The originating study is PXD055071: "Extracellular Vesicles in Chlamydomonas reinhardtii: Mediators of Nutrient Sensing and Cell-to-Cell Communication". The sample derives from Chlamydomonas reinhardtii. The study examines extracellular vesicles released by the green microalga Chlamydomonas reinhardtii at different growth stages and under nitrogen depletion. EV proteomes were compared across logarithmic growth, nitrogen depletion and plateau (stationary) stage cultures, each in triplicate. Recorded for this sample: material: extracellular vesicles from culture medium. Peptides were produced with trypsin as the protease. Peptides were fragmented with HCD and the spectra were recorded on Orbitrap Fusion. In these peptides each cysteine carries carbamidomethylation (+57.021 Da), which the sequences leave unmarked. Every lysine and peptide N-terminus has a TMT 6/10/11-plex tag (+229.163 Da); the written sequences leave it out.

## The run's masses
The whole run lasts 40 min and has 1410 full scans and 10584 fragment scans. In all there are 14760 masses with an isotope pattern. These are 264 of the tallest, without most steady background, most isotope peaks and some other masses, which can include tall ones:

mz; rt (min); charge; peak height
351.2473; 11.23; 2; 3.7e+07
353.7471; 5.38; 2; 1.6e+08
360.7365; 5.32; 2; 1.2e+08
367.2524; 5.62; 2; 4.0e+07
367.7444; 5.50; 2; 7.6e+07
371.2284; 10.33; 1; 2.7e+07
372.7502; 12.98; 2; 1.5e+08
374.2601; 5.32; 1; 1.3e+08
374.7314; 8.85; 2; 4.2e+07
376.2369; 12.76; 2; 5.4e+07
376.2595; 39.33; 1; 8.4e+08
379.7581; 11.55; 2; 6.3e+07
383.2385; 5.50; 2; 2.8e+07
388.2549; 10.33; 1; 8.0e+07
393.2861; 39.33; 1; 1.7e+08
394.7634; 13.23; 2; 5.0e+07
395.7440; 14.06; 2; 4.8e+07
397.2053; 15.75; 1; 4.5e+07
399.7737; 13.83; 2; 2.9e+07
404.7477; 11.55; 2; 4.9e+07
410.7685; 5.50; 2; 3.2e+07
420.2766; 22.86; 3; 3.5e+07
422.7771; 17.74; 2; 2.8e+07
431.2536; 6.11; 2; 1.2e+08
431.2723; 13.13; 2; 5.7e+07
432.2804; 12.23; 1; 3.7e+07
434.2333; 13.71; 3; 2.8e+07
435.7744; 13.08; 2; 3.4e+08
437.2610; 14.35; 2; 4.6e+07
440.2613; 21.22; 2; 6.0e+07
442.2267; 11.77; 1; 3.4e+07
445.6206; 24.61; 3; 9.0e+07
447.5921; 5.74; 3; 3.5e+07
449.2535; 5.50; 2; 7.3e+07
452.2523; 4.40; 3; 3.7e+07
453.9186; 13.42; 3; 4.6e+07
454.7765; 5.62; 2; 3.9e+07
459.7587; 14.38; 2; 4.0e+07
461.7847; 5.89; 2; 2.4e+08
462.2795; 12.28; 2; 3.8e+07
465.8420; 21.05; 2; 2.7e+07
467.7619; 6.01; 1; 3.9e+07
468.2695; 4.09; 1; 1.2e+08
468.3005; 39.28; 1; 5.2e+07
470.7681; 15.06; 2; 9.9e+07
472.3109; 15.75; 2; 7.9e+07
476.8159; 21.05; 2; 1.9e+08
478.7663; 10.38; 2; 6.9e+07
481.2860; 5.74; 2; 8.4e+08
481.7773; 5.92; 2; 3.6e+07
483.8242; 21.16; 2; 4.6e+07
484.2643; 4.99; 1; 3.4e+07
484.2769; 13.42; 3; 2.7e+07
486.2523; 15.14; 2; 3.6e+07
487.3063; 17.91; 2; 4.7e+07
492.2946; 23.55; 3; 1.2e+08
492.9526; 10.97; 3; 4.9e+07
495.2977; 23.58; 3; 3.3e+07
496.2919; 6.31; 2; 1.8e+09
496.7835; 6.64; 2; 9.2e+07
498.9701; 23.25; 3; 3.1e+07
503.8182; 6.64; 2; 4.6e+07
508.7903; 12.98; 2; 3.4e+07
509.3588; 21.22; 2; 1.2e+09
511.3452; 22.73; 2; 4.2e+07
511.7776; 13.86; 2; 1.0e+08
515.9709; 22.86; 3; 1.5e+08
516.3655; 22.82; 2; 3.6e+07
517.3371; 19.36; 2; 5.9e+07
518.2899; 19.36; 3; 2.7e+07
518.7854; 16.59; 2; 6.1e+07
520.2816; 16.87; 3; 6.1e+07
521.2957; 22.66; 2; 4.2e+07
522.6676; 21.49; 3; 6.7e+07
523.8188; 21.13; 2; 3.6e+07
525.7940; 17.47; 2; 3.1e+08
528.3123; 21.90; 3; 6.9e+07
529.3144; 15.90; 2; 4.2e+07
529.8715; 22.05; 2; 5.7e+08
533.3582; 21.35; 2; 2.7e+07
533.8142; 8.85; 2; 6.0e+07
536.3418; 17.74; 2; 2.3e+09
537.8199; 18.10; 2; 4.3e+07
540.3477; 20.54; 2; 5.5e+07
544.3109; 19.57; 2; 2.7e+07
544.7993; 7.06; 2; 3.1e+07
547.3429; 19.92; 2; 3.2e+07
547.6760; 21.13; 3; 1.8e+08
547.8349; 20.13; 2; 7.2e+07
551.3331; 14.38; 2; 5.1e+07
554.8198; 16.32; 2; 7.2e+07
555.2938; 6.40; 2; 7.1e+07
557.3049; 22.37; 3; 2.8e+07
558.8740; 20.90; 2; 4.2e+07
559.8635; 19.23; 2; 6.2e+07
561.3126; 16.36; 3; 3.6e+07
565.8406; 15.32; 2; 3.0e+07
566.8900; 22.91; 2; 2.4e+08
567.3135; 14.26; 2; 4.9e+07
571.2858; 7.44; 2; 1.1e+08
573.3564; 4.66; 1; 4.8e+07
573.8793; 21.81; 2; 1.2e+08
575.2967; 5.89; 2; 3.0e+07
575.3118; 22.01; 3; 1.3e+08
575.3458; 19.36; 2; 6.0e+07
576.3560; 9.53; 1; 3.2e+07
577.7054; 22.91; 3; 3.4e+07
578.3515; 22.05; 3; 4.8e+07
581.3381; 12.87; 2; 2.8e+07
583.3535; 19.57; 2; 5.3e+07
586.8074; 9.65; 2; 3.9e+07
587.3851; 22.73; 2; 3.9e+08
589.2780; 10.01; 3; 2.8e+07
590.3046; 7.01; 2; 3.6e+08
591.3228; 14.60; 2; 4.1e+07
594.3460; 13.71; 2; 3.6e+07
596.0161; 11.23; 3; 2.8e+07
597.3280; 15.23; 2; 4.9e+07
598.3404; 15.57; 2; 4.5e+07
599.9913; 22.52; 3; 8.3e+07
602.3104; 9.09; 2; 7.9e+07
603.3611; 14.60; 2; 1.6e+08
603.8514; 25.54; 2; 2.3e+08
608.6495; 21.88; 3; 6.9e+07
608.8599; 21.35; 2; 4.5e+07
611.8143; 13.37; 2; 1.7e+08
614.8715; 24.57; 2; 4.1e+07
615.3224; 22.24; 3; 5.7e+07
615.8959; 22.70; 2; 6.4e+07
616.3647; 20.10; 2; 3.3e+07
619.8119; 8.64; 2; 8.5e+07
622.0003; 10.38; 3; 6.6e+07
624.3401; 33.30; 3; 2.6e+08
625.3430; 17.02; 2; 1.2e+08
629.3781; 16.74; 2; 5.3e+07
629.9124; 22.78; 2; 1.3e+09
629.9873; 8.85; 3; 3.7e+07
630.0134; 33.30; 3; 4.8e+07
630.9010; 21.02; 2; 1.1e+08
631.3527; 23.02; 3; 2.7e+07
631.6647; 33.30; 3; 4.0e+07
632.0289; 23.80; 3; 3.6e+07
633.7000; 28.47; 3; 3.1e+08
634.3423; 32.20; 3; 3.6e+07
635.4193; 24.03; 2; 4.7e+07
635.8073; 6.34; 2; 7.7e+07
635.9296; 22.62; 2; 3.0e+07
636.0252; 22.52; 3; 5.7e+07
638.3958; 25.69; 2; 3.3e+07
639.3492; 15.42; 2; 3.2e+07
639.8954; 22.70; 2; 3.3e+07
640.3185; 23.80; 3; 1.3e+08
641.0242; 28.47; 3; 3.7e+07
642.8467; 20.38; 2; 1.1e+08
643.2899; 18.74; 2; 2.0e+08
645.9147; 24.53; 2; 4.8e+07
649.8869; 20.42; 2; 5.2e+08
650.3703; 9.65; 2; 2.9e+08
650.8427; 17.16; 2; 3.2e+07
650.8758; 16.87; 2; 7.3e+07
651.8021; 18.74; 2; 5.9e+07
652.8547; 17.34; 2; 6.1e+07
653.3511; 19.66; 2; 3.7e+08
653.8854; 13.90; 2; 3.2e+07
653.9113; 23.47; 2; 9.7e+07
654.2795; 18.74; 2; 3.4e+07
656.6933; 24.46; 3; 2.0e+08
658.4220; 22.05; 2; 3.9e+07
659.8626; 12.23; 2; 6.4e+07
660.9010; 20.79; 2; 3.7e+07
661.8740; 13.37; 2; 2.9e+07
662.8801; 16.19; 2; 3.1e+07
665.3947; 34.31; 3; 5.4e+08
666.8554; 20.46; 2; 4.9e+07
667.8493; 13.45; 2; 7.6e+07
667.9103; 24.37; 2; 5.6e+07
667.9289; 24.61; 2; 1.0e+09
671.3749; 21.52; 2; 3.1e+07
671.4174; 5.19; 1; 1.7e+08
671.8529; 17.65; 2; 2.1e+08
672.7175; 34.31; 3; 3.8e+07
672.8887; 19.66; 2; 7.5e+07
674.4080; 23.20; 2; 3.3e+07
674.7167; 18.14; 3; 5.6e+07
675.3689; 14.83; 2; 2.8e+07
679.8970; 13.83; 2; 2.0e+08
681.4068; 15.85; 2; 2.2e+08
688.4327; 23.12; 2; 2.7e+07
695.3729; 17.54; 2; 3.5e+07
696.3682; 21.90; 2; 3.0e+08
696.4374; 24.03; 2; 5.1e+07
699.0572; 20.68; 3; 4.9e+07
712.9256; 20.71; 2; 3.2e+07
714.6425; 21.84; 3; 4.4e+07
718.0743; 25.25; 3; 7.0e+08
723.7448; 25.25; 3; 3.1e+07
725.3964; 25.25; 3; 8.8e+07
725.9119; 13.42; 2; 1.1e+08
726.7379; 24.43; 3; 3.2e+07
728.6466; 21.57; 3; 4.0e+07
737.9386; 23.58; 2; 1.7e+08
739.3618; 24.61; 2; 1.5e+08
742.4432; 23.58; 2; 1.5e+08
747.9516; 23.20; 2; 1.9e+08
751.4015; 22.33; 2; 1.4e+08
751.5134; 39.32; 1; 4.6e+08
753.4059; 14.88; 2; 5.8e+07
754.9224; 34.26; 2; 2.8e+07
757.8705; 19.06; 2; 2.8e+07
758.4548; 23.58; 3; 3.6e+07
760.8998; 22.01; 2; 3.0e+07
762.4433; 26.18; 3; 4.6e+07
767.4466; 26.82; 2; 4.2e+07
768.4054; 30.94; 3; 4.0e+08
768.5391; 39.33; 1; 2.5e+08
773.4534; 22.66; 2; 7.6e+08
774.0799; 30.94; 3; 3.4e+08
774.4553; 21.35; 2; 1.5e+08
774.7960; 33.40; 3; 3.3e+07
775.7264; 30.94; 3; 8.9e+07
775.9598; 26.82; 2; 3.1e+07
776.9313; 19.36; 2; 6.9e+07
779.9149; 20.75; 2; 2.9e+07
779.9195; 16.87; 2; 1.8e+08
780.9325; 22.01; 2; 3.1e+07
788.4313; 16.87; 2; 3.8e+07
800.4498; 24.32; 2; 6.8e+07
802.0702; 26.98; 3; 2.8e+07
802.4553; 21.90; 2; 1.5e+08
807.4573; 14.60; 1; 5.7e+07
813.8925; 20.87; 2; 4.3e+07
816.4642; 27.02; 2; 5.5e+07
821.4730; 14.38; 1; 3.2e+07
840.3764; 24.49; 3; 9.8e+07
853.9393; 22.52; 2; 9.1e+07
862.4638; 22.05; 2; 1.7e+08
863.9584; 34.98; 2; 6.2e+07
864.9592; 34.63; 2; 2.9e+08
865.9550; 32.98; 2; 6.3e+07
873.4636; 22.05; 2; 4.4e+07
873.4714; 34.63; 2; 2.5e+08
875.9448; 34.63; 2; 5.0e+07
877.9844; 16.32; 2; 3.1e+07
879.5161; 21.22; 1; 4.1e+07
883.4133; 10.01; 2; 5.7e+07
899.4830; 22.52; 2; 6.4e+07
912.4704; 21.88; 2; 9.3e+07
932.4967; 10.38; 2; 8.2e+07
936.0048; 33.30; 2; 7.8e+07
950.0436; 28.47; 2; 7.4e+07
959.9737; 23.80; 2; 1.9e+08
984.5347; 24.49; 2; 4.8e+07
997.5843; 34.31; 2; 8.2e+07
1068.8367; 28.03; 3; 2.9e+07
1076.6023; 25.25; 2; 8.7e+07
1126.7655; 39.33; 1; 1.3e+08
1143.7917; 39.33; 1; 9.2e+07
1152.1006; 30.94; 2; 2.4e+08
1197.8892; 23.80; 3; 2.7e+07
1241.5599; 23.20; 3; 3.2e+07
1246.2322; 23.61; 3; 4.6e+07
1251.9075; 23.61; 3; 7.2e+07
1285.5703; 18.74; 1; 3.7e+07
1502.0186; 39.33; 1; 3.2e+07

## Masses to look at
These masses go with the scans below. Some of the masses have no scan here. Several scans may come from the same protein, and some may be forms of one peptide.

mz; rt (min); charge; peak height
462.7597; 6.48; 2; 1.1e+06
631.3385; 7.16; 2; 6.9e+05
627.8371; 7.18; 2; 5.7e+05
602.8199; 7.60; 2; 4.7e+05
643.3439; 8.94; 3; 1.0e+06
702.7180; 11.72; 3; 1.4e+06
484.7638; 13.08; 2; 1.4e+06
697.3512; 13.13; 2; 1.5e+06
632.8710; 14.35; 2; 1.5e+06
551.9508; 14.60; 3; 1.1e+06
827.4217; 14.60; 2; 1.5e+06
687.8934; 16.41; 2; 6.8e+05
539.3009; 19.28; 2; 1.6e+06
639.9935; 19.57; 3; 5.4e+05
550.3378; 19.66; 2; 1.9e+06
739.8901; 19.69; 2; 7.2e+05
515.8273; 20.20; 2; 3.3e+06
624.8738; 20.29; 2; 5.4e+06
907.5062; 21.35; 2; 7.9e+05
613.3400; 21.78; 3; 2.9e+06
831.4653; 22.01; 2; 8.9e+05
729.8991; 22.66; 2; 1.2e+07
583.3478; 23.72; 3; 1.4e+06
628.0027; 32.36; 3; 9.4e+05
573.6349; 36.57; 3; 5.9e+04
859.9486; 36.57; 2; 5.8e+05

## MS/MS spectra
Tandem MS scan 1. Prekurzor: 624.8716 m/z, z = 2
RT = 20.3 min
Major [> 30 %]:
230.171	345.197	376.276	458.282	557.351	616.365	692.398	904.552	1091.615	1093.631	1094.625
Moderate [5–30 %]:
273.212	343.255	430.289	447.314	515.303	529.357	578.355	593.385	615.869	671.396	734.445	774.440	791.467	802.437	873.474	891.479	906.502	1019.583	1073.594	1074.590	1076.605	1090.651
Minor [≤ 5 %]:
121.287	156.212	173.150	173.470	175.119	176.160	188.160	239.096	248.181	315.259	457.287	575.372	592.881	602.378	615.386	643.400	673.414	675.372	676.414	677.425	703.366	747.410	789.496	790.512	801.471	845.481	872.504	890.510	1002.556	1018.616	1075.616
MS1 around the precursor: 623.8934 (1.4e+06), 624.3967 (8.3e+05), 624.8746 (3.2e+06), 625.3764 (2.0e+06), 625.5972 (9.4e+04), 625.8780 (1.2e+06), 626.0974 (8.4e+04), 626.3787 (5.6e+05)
Possible sequences:
  DLVNMAK [99%]
Ions assigned:
m/z 376.28: y1
m/z 447.31: y2
m/z 578.36: y3
m/z 692.40: y4
m/z 791.47: y5
m/z 904.55: y6
m/z 345.20: b1
m/z 458.28: b2
m/z 557.35: b3
m/z 671.40: b4
m/z 802.44: b5
m/z 873.47: b6
m/z 675.37: y4-NH3
m/z 774.44: y5-NH3
m/z 430.29: a2
m/z 529.36: a3
m/z 643.40: a4
m/z 845.48: a6
m/z 615.87: parent-H2O 2+
m/z 616.37: parent-NH3 2+
m/z 230.17: cleaved tag

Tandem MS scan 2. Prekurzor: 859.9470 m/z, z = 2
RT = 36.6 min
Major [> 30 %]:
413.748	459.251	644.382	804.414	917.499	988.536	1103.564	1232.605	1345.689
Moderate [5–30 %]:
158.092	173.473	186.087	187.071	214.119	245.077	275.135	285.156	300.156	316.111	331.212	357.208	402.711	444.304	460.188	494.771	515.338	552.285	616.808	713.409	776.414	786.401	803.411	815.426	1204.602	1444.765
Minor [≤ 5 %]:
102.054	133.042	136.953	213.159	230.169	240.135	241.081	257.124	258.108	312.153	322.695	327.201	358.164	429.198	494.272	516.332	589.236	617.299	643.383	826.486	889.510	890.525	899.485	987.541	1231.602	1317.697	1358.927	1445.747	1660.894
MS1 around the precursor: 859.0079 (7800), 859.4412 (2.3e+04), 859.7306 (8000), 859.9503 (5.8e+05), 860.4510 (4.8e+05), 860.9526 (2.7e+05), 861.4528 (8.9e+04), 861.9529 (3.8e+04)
Possible sequences:
  TIAECLADELVNAA [99%]
Ions assigned:
m/z 275.14: y3
m/z 444.30: b2
m/z 515.34: b3
m/z 644.38: b4
m/z 804.41: b5
m/z 917.50: b6
m/z 988.54: b7
m/z 1103.56: b8
m/z 1232.61: b9
m/z 1345.69: b10
m/z 1444.77: b11
m/z 257.12: y3-H2O
m/z 258.11: y3-NH3
m/z 786.40: b5-H2O
m/z 899.49: b6-H2O
m/z 776.41: a5
m/z 1317.70: a10
m/z 158.09: NA-CO internal
m/z 186.09: NA internal
m/z 187.07: AD internal
m/z 213.16: LV internal
m/z 214.12: VN internal
m/z 245.08: DE internal
m/z 285.16: VNA internal
m/z 300.16: LAD internal
m/z 327.20: LVN internal
m/z 358.16: DEL internal
m/z 429.20: LADE internal
m/z 460.19: CLAD internal
m/z 102.05: imm E
m/z 133.04: imm C(cam)
m/z 230.17: cleaved tag

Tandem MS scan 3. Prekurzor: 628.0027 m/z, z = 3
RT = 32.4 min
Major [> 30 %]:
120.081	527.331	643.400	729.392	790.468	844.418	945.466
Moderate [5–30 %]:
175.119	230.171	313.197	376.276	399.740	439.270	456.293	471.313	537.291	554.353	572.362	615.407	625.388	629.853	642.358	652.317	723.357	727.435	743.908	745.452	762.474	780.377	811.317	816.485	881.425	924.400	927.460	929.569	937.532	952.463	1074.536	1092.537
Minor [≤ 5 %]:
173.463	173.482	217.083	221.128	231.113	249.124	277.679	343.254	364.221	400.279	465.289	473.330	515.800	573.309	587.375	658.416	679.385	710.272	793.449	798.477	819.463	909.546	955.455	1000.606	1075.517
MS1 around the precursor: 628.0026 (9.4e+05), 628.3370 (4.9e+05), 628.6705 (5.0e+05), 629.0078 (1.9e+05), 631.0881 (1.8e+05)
Possible sequences:
  GLATAFFTDSDAPLAR [99%]
Ions assigned:
m/z 175.12: y1
m/z 456.29: y4
m/z 527.33: y5
m/z 642.36: y6
m/z 729.39: y7
m/z 844.42: y8
m/z 945.47: y9
m/z 1092.54: y10
m/z 400.28: b2
m/z 471.31: b3
m/z 572.36: b4
m/z 643.40: b5
m/z 790.47: b6
m/z 937.53: b7
m/z 439.27: y4-NH3
m/z 927.46: y9-H2O
m/z 1075.52: y10-NH3
m/z 554.35: b4-H2O
m/z 625.39: b5-H2O
m/z 615.41: a5
m/z 762.47: a6
m/z 909.55: a7
m/z 217.08: TD internal
m/z 221.13: FT-CO internal
m/z 231.11: FT-H2O internal
m/z 249.12: FT internal
m/z 120.08: imm F
m/z 230.17: cleaved tag
Another precursor seems to contribute: LPFASALATGADCK, charge 3, m/z 627.35; its peaks: y1 376.28, b3 587.38, b4 658.42, b5 745.45, b6 816.49, b7 929.57, b8 1000.61

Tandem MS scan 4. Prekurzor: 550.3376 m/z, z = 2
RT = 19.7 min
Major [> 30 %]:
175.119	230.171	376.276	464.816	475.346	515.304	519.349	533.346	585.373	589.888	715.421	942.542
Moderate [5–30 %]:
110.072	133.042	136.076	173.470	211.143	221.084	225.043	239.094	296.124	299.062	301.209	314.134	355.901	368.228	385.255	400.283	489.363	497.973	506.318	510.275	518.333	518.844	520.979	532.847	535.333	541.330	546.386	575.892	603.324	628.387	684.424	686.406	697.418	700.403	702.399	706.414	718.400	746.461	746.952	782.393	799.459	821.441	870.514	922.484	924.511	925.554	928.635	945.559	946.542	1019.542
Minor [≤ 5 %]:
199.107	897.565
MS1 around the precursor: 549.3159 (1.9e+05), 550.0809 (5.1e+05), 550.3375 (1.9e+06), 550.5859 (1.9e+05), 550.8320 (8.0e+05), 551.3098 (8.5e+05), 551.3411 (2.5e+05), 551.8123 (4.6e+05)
Possible sequences:
  AVDISPLR [99%]
Ions assigned:
m/z 175.12: y1
m/z 385.26: y3
m/z 585.37: y5
m/z 700.40: y6
m/z 799.46: y7
m/z 301.21: b1
m/z 400.28: b2
m/z 515.30: b3
m/z 628.39: b4
m/z 715.42: b5
m/z 925.55: b7
m/z 368.23: y3-NH3
m/z 697.42: b5-H2O
m/z 897.57: a7
m/z 541.33: parent-H2O 2+
m/z 230.17: cleaved tag

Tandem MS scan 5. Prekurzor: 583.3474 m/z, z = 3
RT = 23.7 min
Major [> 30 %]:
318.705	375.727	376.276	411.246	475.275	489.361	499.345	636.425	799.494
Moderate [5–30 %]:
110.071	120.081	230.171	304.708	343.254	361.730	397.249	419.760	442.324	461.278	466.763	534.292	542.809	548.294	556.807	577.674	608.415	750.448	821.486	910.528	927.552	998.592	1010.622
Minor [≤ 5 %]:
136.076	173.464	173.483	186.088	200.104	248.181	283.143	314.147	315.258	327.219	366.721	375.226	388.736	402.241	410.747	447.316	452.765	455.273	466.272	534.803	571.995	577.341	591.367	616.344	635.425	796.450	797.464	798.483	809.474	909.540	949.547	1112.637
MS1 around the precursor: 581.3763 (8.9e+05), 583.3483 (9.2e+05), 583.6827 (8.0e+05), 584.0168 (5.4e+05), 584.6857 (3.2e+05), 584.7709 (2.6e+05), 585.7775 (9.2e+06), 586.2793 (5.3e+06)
Possible sequences:
  IVGHNAQYFLK [99%]
Ions assigned:
m/z 376.28: y1
m/z 489.36: y2
m/z 636.43: y3
m/z 799.49: y4
m/z 927.55: y5
m/z 998.59: y6
m/z 1112.64: y7
m/z 343.25: b1
m/z 442.32: b2
m/z 499.35: b3
m/z 318.71: b4 2+
m/z 750.45: b5
m/z 375.73: b5 2+
m/z 821.49: b6
m/z 411.25: b6 2+
m/z 949.55: b7
m/z 475.28: b7 2+
m/z 556.81: b8 2+
m/z 910.53: y5-NH3
m/z 366.72: b5-H2O 2+
m/z 402.24: b6-H2O 2+
m/z 466.27: b7-H2O 2+
m/z 466.76: b7-NH3 2+
m/z 548.29: b8-NH3 2+
m/z 315.26: a1
m/z 577.34: parent-H2O 3+
m/z 577.67: parent-NH3 3+
m/z 186.09: NA internal
m/z 200.10: AQ internal
m/z 314.15: NAQ internal
m/z 110.07: imm H
m/z 120.08: imm F
m/z 136.08: imm Y
m/z 230.17: cleaved tag

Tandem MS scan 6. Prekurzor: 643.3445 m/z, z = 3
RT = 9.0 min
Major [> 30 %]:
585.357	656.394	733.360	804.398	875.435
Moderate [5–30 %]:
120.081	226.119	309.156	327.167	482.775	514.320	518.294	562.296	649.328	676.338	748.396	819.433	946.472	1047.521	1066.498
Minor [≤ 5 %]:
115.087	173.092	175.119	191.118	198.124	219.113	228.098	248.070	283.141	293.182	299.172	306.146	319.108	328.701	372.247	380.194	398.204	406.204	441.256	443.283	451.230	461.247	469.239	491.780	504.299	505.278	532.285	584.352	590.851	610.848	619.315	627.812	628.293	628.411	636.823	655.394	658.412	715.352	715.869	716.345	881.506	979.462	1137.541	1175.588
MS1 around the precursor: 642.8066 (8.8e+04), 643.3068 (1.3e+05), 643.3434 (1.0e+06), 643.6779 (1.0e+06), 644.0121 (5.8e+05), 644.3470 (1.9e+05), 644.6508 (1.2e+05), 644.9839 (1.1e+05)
Possible sequences:
  AAAAAAPQTAAAGGSAGTQR [99%]
Ions assigned:
m/z 175.12: y1
m/z 461.25: y4
m/z 532.29: y5
m/z 619.32: y6
m/z 676.34: y7
m/z 733.36: y8
m/z 804.40: y9
m/z 875.44: y10
m/z 946.47: y11
m/z 1047.52: y12
m/z 1175.59: y13
m/z 636.82: y14 2+
m/z 372.25: b2
m/z 443.28: b3
m/z 514.32: b4
m/z 585.36: b5
m/z 656.39: b6
m/z 881.51: b8
m/z 715.35: y8-H2O
m/z 627.81: y14-H2O 2+
m/z 173.09: TA internal
m/z 198.12: PQ-CO internal
m/z 226.12: PQ internal
m/z 309.16: PQT-H2O internal
m/z 327.17: PQT internal
m/z 398.20: APQT internal
m/z 469.24: PQTAA internal

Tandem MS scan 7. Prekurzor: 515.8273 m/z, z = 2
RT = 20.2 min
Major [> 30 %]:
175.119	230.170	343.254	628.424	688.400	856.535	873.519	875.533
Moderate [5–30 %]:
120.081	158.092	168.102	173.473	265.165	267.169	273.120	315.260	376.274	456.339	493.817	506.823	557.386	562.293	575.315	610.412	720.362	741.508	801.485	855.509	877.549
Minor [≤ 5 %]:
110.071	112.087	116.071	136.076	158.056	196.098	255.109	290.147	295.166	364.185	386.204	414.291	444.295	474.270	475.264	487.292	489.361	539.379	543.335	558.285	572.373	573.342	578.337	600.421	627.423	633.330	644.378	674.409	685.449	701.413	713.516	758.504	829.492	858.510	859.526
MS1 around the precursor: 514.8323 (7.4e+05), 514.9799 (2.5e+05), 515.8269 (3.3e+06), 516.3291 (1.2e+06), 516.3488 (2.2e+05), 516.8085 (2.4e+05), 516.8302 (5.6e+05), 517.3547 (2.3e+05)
Possible sequences:
  IITAIDR [99%]
Ions assigned:
m/z 175.12: y1
m/z 290.15: y2
m/z 474.27: y4
m/z 575.32: y5
m/z 688.40: y6
m/z 343.25: b1
m/z 456.34: b2
m/z 557.39: b3
m/z 628.42: b4
m/z 741.51: b5
m/z 856.54: b6
m/z 158.09: y1-NH3
m/z 273.12: y2-NH3
m/z 386.20: y3-NH3
m/z 558.29: y5-NH3
m/z 539.38: b3-H2O
m/z 610.41: b4-H2O
m/z 315.26: a1
m/z 713.52: a5
m/z 506.82: parent-H2O 2+
m/z 112.09: imm R-NH3
m/z 230.17: cleaved tag

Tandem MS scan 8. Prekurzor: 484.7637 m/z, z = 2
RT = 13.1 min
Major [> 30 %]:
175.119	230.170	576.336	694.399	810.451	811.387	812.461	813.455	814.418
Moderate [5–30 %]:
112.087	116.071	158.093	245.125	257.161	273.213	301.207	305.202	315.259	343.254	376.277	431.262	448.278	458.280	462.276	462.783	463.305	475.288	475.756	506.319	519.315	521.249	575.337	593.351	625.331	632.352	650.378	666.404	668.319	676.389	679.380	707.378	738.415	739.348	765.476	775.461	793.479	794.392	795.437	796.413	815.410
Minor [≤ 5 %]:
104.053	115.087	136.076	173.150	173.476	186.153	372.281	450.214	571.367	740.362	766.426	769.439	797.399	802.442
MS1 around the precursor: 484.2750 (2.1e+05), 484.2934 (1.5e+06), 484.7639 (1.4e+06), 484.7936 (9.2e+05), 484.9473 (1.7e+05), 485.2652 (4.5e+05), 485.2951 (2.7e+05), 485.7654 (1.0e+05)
Possible sequences:
  AFAGMSR [99%]
Ions assigned:
m/z 175.12: y1
m/z 450.21: y4
m/z 521.25: y5
m/z 668.32: y6
m/z 301.21: b1
m/z 448.28: b2
m/z 519.32: b3
m/z 576.34: b4
m/z 707.38: b5
m/z 158.09: y1-NH3
m/z 245.13: y2-NH3
m/z 273.21: a1
m/z 679.38: a5
m/z 475.76: parent-H2O 2+
m/z 104.05: imm M
m/z 112.09: imm R-NH3
m/z 230.17: cleaved tag

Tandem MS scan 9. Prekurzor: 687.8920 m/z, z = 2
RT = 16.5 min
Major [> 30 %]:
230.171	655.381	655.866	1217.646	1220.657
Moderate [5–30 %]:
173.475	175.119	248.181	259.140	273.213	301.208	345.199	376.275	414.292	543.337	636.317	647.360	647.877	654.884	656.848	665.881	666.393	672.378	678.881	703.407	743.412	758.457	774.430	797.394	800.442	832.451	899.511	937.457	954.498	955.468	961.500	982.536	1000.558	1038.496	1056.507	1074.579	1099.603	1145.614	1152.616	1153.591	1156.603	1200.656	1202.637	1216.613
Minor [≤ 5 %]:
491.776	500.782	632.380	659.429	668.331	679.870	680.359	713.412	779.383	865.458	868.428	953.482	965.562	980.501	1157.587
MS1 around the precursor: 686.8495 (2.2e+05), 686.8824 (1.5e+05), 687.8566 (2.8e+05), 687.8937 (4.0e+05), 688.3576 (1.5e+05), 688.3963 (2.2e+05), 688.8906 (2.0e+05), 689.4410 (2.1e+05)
Possible sequences:
  ALEEAGVTVTR [99%]
Ions assigned:
m/z 175.12: y1
m/z 632.38: y6
m/z 703.41: y7
m/z 832.45: y8
m/z 961.50: y9
m/z 1074.58: y10
m/z 301.21: b1
m/z 414.29: b2
m/z 543.34: b3
m/z 672.38: b4
m/z 743.41: b5
m/z 800.44: b6
m/z 899.51: b7
m/z 1000.56: b8
m/z 1099.60: b9
m/z 1200.66: b10
m/z 259.14: y2-NH3
m/z 982.54: b8-H2O
m/z 273.21: a1
m/z 678.88: parent-H2O 2+
m/z 230.17: cleaved tag

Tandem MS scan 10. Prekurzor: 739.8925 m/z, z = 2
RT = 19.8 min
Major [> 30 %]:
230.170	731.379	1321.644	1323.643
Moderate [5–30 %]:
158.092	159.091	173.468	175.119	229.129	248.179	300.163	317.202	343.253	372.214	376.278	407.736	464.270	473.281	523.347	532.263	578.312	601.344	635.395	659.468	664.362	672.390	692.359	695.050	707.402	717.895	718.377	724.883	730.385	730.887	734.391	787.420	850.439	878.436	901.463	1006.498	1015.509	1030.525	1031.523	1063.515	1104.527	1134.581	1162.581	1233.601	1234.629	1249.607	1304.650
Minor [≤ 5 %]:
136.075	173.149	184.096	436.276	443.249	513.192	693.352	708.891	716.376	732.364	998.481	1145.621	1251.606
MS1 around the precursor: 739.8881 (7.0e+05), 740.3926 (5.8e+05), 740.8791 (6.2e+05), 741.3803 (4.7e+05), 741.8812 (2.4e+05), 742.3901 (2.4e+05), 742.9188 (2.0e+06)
Possible sequences:
  SFNNWQGVAAR [99%]
Ions assigned:
m/z 175.12: y1
m/z 473.28: y5
m/z 601.34: y6
m/z 787.42: y7
m/z 901.46: y8
m/z 1015.51: y9
m/z 317.20: b1
m/z 464.27: b2
m/z 578.31: b3
m/z 692.36: b4
m/z 878.44: b5
m/z 1006.50: b6
m/z 1063.52: b7
m/z 1162.58: b8
m/z 1304.65: b10
m/z 158.09: y1-NH3
m/z 229.13: y2-NH3
m/z 300.16: y3-NH3
m/z 998.48: y9-NH3
m/z 436.28: a2
m/z 664.36: a4
m/z 850.44: a5
m/z 1134.58: a8
m/z 730.89: parent-H2O 2+
m/z 731.38: parent-NH3 2+
m/z 159.09: imm W
m/z 230.17: cleaved tag

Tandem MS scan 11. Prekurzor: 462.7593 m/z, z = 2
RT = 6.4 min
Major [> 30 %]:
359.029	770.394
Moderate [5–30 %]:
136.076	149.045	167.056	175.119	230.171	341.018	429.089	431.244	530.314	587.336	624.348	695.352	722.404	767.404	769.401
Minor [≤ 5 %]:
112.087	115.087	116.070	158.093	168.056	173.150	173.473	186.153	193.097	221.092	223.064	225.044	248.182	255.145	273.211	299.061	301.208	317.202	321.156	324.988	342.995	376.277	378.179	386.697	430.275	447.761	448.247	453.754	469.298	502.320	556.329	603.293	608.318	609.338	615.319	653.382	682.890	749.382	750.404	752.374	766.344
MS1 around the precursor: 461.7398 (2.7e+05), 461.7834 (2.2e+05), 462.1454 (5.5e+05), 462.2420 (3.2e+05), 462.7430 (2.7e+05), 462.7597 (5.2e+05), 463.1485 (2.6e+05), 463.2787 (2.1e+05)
Possible sequences:
  SGGVGYR [95%]
Ions assigned:
m/z 175.12: y1
m/z 608.32: y6
m/z 317.20: b1
m/z 431.24: b3
m/z 530.31: b4
m/z 587.34: b5
m/z 750.40: b6
m/z 158.09: y1-NH3
m/z 321.16: y2-NH3
m/z 378.18: y3-NH3
m/z 502.32: a4
m/z 722.40: a6
m/z 453.75: parent-H2O 2+
m/z 112.09: imm R-NH3
m/z 136.08: imm Y
m/z 230.17: cleaved tag

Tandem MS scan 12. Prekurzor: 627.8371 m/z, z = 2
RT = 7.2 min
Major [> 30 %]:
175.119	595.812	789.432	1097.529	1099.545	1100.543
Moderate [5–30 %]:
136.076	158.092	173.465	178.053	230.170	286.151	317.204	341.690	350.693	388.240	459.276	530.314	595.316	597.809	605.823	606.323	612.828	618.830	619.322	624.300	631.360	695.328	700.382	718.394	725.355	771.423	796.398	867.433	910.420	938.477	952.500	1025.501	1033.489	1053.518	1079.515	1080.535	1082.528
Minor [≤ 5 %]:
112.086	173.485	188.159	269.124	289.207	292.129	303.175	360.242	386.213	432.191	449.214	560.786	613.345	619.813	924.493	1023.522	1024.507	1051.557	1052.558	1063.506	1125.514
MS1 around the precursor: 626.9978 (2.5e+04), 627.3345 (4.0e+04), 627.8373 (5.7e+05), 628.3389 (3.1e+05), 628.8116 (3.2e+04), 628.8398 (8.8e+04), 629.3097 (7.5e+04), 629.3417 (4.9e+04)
Possible sequences:
  SAAATSAYQR [99%]
Ions assigned:
m/z 175.12: y1
m/z 303.18: y2
m/z 624.30: y5
m/z 725.36: y6
m/z 796.40: y7
m/z 867.43: y8
m/z 938.48: y9
m/z 317.20: b1
m/z 388.24: b2
m/z 459.28: b3
m/z 530.31: b4
m/z 631.36: b5
m/z 718.39: b6
m/z 789.43: b7
m/z 952.50: b8
m/z 1080.54: b9
m/z 158.09: y1-NH3
m/z 286.15: y2-NH3
m/z 449.21: y3-NH3
m/z 613.35: b5-H2O
m/z 700.38: b6-H2O
m/z 771.42: b7-H2O
m/z 1063.51: b9-NH3
m/z 289.21: a1
m/z 360.24: a2
m/z 1052.56: a9
m/z 618.83: parent-H2O 2+
m/z 619.32: parent-NH3 2+
m/z 292.13: YQ internal
m/z 112.09: imm R-NH3
m/z 136.08: imm Y
m/z 230.17: cleaved tag

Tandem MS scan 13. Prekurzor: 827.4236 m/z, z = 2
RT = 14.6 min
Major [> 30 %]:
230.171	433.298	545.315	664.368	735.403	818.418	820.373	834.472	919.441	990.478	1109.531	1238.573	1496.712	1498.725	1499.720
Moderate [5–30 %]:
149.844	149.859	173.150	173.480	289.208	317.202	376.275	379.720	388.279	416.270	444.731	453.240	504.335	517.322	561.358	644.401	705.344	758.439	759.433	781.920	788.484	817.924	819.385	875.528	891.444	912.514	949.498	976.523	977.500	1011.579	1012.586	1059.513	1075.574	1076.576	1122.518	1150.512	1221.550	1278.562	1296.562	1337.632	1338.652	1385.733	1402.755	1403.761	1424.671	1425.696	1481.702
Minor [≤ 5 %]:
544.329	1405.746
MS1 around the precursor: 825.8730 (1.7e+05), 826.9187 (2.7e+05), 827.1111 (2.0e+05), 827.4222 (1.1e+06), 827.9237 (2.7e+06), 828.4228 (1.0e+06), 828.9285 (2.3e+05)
Possible sequences:
  SVECDVACAGK [99%]
Ions assigned:
m/z 376.28: y1
m/z 433.30: y2
m/z 504.34: y3
m/z 664.37: y4
m/z 735.40: y5
m/z 834.47: y6
m/z 949.50: y7
m/z 1109.53: y8
m/z 1238.57: y9
m/z 1337.63: y10
m/z 317.20: b1
m/z 416.27: b2
m/z 545.32: b3
m/z 705.34: b4
m/z 820.37: b5
m/z 919.44: b6
m/z 990.48: b7
m/z 1150.51: b8
m/z 1221.55: b9
m/z 1278.56: b10
m/z 289.21: a1
m/z 388.28: a2
m/z 517.32: a3
m/z 891.44: a6
m/z 1122.52: a8
m/z 818.42: parent-H2O 2+
m/z 230.17: cleaved tag

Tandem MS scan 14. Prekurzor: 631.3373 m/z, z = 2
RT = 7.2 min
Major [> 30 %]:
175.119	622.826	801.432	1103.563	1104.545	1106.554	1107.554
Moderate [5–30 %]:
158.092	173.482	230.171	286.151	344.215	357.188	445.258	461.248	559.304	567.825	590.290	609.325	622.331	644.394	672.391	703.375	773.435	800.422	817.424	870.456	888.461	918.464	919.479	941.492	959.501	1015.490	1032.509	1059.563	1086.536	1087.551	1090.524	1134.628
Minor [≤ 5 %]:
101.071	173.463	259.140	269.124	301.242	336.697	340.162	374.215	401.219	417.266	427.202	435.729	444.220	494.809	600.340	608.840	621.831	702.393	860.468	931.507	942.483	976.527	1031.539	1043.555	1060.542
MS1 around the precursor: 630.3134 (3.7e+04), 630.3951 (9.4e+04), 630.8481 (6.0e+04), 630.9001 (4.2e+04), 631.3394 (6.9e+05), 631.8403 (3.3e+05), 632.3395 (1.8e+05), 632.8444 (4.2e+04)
Possible sequences:
  NTNLESAQR [99%]
Ions assigned:
m/z 175.12: y1
m/z 374.22: y3
m/z 461.25: y4
m/z 590.29: y5
m/z 703.38: y6
m/z 817.42: y7
m/z 918.46: y8
m/z 344.22: b1
m/z 445.26: b2
m/z 559.30: b3
m/z 672.39: b4
m/z 801.43: b5
m/z 888.46: b6
m/z 959.50: b7
m/z 1087.55: b8
m/z 158.09: y1-NH3
m/z 286.15: y2-NH3
m/z 357.19: y3-NH3
m/z 444.22: y4-NH3
m/z 870.46: b6-H2O
m/z 941.49: b7-H2O
m/z 942.48: b7-NH3
m/z 417.27: a2
m/z 644.39: a4
m/z 773.44: a5
m/z 860.47: a6
m/z 931.51: a7
m/z 1059.56: a8
m/z 622.33: parent-H2O 2+
m/z 622.83: parent-NH3 2+
m/z 101.07: imm Q
m/z 230.17: cleaved tag

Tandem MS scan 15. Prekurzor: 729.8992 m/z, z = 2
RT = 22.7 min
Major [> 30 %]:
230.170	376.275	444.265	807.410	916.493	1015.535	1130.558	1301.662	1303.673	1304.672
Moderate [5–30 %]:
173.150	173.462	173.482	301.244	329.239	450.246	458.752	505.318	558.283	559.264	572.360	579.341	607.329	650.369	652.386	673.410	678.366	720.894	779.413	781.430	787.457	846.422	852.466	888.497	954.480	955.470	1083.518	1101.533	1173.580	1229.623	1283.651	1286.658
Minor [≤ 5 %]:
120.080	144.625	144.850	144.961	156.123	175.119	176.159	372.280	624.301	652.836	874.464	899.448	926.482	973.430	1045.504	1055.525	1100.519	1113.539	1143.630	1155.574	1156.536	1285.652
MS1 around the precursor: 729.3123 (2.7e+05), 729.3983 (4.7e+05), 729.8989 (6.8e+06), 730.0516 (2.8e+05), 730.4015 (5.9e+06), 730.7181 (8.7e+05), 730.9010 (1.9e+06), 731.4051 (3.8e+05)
Possible sequences:
  VDYAEFEK [99%]
Ions assigned:
m/z 376.28: y1
m/z 505.32: y2
m/z 652.39: y3
m/z 781.43: y4
m/z 852.47: y5
m/z 1015.54: y6
m/z 1130.56: y7
m/z 329.24: b1
m/z 444.27: b2
m/z 607.33: b3
m/z 678.37: b4
m/z 807.41: b5
m/z 954.48: b6
m/z 1083.52: b7
m/z 1113.54: y7-NH3
m/z 301.24: a1
m/z 650.37: a4
m/z 779.41: a5
m/z 926.48: a6
m/z 1055.53: a7
m/z 720.89: parent-H2O 2+
m/z 120.08: imm F
m/z 230.17: cleaved tag

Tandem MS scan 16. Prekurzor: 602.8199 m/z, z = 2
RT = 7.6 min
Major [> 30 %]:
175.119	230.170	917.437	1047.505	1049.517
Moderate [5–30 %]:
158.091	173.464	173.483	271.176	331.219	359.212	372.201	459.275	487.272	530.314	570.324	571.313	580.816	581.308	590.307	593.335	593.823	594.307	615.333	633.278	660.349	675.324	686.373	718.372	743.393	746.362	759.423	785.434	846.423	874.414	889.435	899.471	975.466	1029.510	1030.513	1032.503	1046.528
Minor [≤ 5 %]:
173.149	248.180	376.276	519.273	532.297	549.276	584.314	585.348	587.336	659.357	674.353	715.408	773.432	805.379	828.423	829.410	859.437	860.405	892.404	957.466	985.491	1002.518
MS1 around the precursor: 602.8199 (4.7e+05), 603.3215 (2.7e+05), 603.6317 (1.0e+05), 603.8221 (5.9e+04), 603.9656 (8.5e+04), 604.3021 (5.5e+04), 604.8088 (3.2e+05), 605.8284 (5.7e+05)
Possible sequences:
  TQAPSANMR [75%]
Ions assigned:
m/z 175.12: y1
m/z 675.32: y6
m/z 746.36: y7
m/z 874.41: y8
m/z 331.22: b1
m/z 459.28: b2
m/z 530.31: b3
m/z 785.43: b6
m/z 899.47: b7
m/z 1030.51: b8
m/z 158.09: y1-NH3
m/z 1002.52: a8
m/z 593.82: parent-H2O 2+
m/z 594.31: parent-NH3 2+
m/z 230.17: cleaved tag

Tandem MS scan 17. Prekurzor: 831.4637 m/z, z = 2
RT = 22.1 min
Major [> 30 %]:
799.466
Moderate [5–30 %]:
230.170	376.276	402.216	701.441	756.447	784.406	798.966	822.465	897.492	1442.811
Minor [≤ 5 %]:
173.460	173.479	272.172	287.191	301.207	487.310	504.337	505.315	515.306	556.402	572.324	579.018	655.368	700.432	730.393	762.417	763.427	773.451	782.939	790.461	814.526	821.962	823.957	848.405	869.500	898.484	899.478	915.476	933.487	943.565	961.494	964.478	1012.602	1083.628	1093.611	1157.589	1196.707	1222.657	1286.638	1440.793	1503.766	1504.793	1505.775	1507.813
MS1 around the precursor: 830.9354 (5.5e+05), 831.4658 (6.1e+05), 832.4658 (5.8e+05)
Possible sequences:
  GDLGM(+15.99)EIPVEK [99%]
Ions assigned:
m/z 376.28: y1
m/z 505.32: y2
m/z 701.44: y4
m/z 814.53: y5
m/z 943.57: y6
m/z 287.19: b1
m/z 402.22: b2
m/z 515.31: b3
m/z 572.32: b4
m/z 848.41: b6
m/z 961.49: b7
m/z 1157.59: b9
m/z 1286.64: b10
m/z 1083.63: y8-CH4SO
m/z 1196.71: y9-CH4SO
m/z 784.41: b6-CH4SO
m/z 897.49: b7-CH4SO
m/z 1093.61: b9-CH4SO
m/z 1222.66: b10-CH4SO
m/z 487.31: a3
m/z 933.49: a7
m/z 799.47: parent-CH4SO 2+
m/z 822.47: parent-H2O 2+
m/z 230.17: cleaved tag

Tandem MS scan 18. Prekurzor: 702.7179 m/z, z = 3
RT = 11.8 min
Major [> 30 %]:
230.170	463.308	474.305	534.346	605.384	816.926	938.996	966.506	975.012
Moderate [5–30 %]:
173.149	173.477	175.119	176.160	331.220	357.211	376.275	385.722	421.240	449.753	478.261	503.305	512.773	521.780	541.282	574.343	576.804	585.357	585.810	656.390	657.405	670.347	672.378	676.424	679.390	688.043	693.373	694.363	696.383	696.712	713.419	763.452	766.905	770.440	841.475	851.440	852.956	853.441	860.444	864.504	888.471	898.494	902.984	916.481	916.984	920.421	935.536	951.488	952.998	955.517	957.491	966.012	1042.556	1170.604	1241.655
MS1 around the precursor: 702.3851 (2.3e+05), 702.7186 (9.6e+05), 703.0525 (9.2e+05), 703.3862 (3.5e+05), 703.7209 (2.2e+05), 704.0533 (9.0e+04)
Possible sequences:
  VAGGAAGGAGGSGAATSAAASK via the M+1 peak [99%]
Ions assigned:
m/z 376.28: y1
m/z 463.31: y2
m/z 534.35: y3
m/z 605.38: y4
m/z 676.42: y5
m/z 763.45: y6
m/z 864.50: y7
m/z 935.54: y8
m/z 853.44: y20 2+
m/z 585.36: b5
m/z 656.39: b6
m/z 713.42: b7
m/z 770.44: b8
m/z 841.48: b9
m/z 898.49: b10
m/z 955.52: b11
m/z 1042.56: b12
m/z 1170.60: b14
m/z 1241.66: b15
m/z 696.38: parent-H2O 3+
m/z 696.71: parent-NH3 3+
m/z 230.17: cleaved tag

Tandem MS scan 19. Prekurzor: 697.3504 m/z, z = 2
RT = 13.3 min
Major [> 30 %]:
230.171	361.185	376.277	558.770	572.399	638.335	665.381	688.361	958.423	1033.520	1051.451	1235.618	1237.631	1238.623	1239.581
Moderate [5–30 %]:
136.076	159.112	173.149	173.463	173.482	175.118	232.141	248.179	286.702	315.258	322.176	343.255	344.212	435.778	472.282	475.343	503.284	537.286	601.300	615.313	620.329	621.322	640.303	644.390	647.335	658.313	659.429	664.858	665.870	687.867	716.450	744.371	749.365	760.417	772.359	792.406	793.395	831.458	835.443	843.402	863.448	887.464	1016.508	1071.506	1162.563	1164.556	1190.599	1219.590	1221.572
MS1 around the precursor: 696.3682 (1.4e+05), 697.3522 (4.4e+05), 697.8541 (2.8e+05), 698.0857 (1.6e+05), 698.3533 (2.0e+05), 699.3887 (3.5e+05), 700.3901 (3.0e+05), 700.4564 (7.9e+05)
Possible sequences:
  ICGSIASDEGR [99%]
Ions assigned:
m/z 175.12: y1
m/z 232.14: y2
m/z 361.19: y3
m/z 1051.45: y10
m/z 343.26: b1
m/z 503.28: b2
m/z 647.34: b4
m/z 760.42: b5
m/z 831.46: b6
m/z 1033.52: b8
m/z 1162.56: b9
m/z 1219.59: b10
m/z 315.26: a1
m/z 230.17: cleaved tag

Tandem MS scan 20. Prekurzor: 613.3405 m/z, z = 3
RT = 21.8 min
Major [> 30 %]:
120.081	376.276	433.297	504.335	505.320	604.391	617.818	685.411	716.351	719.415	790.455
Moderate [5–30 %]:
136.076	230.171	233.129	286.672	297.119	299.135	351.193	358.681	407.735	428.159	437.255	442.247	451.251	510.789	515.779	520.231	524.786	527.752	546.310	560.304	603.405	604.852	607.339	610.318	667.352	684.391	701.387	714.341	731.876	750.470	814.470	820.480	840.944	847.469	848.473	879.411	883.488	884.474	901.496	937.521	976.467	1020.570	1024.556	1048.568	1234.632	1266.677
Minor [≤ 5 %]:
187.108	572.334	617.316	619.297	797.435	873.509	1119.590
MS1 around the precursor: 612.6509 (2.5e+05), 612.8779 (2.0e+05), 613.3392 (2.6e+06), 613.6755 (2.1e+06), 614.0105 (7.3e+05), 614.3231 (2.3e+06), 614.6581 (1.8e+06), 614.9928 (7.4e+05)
Possible sequences:
  RADELSFADVEK [99%]
Ions assigned:
m/z 376.28: y1
m/z 505.32: y2
m/z 604.39: y3
m/z 719.42: y4
m/z 790.46: y5
m/z 937.52: y6
m/z 1024.56: y7
m/z 1266.68: y9
m/z 572.33: b3
m/z 286.67: b3 2+
m/z 701.39: b4
m/z 351.19: b4 2+
m/z 814.47: b5
m/z 407.74: b5 2+
m/z 901.50: b6
m/z 451.25: b6 2+
m/z 1048.57: b7
m/z 524.79: b7 2+
m/z 1119.59: b8
m/z 560.30: b8 2+
m/z 1234.63: b9
m/z 617.82: b9 2+
m/z 667.35: b10 2+
m/z 731.88: b11 2+
m/z 797.44: b5-NH3
m/z 883.49: b6-H2O
m/z 884.47: b6-NH3
m/z 442.25: b6-H2O 2+
m/z 515.78: b7-H2O 2+
m/z 1020.57: a7
m/z 607.34: parent-H2O 3+
m/z 120.08: imm F
m/z 230.17: cleaved tag

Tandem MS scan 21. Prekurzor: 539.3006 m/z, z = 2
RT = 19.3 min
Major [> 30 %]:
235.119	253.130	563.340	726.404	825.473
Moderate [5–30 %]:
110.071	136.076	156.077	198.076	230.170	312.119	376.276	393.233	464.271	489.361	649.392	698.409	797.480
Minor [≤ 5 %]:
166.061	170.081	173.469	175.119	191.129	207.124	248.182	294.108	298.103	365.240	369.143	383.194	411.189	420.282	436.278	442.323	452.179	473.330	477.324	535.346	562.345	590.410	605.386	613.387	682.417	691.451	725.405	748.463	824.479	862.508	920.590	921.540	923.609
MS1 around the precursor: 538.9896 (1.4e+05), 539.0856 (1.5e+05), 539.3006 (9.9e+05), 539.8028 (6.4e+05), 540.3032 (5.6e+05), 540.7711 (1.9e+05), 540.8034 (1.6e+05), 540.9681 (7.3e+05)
Possible sequences:
  YAVYVPH [98%]
Ions assigned:
m/z 156.08: y1
m/z 253.13: y2
m/z 393.23: b1
m/z 464.27: b2
m/z 563.34: b3
m/z 726.40: b4
m/z 825.47: b5
m/z 235.12: y2-H2O
m/z 365.24: a1
m/z 436.28: a2
m/z 535.35: a3
m/z 698.41: a4
m/z 797.48: a5
m/z 110.07: imm H
m/z 136.08: imm Y
m/z 230.17: cleaved tag

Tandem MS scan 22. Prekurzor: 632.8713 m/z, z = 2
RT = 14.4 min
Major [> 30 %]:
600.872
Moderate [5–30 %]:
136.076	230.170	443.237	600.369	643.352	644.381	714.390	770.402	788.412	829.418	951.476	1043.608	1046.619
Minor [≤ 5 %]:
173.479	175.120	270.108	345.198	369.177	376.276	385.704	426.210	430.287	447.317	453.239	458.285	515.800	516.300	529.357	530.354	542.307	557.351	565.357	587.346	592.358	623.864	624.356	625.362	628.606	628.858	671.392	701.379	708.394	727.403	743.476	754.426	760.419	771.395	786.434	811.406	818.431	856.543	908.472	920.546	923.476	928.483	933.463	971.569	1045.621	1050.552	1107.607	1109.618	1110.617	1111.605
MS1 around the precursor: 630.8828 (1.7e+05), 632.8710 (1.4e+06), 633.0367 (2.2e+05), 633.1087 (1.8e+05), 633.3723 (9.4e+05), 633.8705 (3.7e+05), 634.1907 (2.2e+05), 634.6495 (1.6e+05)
Relative to scan 1, the neutral mass is about 16.00 Da heavier. Shared peaks include that scan's b1, b2, b3, b4, y1 and y2. Moved by the same mass: that scan's b5 to 818.43, y4 to 708.39, y6 to 920.55.
Possible sequences:
  DLVNM(+15.99)AK [90%]
Ions assigned:
m/z 376.28: y1
m/z 447.32: y2
m/z 708.39: y4
m/z 920.55: y6
m/z 345.20: b1
m/z 458.29: b2
m/z 557.35: b3
m/z 671.39: b4
m/z 818.43: b5
m/z 530.35: y3-CH4SO
m/z 856.54: y6-CH4SO
m/z 430.29: a2
m/z 529.36: a3
m/z 600.87: parent-CH4SO 2+
m/z 623.86: parent-H2O 2+
m/z 624.36: parent-NH3 2+
m/z 230.17: cleaved tag

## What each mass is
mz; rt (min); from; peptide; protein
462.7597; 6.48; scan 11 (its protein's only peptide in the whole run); SGGVGYR; Lhcb4 (rests on one peptide)
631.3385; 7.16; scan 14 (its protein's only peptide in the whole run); NTNLESAQR; Calcium-transporting ATPase (A0A2K3CV07) (rests on one peptide)
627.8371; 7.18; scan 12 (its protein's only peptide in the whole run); SAAATSAYQR; Pyruvate kinase (A0A2K3DPM5) (rests on one peptide)
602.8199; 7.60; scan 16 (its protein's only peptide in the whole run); TQAPSANMR (uncertain); TATA-binding protein interacting (TIP20) domain-containing protein (A0A2K3DXH4), if the peptide is right (rests on one peptide)
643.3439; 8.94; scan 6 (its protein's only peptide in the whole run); AAAAAAPQTAAAGGSAGTQR; Flagellar associated protein (A0A2K3D764) (rests on one peptide)
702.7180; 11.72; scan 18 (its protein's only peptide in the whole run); VAGGAAGGAGGSGAATSAAASK via the M+1 peak; TATA-binding protein interacting (TIP20) domain-containing protein (A0A2K3DXH4) (rests on one peptide)
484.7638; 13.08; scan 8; AFAGMSR; Calcium-dependent protein kinase (A8HSJ3)
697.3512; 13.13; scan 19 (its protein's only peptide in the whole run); ICGSIASDEGR; Uncharacterized protein (A8IQB8) (rests on one peptide)
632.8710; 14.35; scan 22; DLVNM(+15.99)AK; rRNA 2'-O-methyltransferase fibrillarin (A8IA86)
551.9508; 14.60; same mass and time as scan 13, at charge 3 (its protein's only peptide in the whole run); SVECDVACAGK; Pherophorin domain-containing protein (A0A2K3DGR9) (rests on one peptide)
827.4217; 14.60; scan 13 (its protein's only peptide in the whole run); SVECDVACAGK; Pherophorin domain-containing protein (A0A2K3DGR9) (rests on one peptide)
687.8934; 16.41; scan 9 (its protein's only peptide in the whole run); ALEEAGVTVTR; Succinate--CoA ligase [ADP-forming] subunit alpha, mitochondrial (A8IWJ8) (rests on one peptide)
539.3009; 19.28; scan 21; YAVYVPH; Small ribosomal subunit protein uS7 domain-containing protein (A0A2K3DQA6)
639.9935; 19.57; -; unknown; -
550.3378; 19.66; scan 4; AVDISPLR; Small ribosomal subunit protein uS7 domain-containing protein (A0A2K3DQA6)
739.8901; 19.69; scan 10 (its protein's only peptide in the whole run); SFNNWQGVAAR; Transmembrane 9 superfamily member (A0A2K3D1S0) (rests on one peptide)
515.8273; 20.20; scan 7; IITAIDR; Peptidase M20 dimerisation domain-containing protein (A0A2K3DNF2)
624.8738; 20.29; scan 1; DLVNMAK; rRNA 2'-O-methyltransferase fibrillarin (A8IA86)
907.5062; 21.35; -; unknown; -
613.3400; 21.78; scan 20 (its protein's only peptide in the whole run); RADELSFADVEK; dihydrolipoyllysine-residue succinyltransferase (A8ITS8) (rests on one peptide)
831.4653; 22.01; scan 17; GDLGM(+15.99)EIPVEK; Pyruvate kinase (A0A2K3DST4)
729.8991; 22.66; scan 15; VDYAEFEK; Calcium-dependent protein kinase (A8HSJ3)
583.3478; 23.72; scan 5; IVGHNAQYFLK; rRNA 2'-O-methyltransferase fibrillarin (A8IA86)
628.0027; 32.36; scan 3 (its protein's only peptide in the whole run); GLATAFFTDSDAPLAR; RNA helicase (A0A2K3D9L7) (rests on one peptide)
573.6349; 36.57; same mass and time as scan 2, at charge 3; TIAECLADELVNAA; Small ribosomal subunit protein uS7 domain-containing protein (A0A2K3DQA6)
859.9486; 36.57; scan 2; TIAECLADELVNAA; Small ribosomal subunit protein uS7 domain-containing protein (A0A2K3DQA6)

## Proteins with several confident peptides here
- Scans 1, 5 and 22: 2 peptides of rRNA 2'-O-methyltransferase fibrillarin (CHLRE_02g077300v5, A8IA86). These scans cover residues 193-199 and 239-249 of its 315 residues.
- Scans 2, 4 and 21: 3 peptides of Small ribosomal subunit protein uS7 domain-containing protein (CHLRE_06g290950v5, A0A2K3DQA6). These scans cover residues 34-40, 127-134 and 157-170 of its 193 residues.
- Scans 8 and 15: 2 peptides of Calcium-dependent protein kinase (CHLRE_13g571700v5, A8HSJ3). These scans cover residues 345-351 and 493-500 of its 504 residues.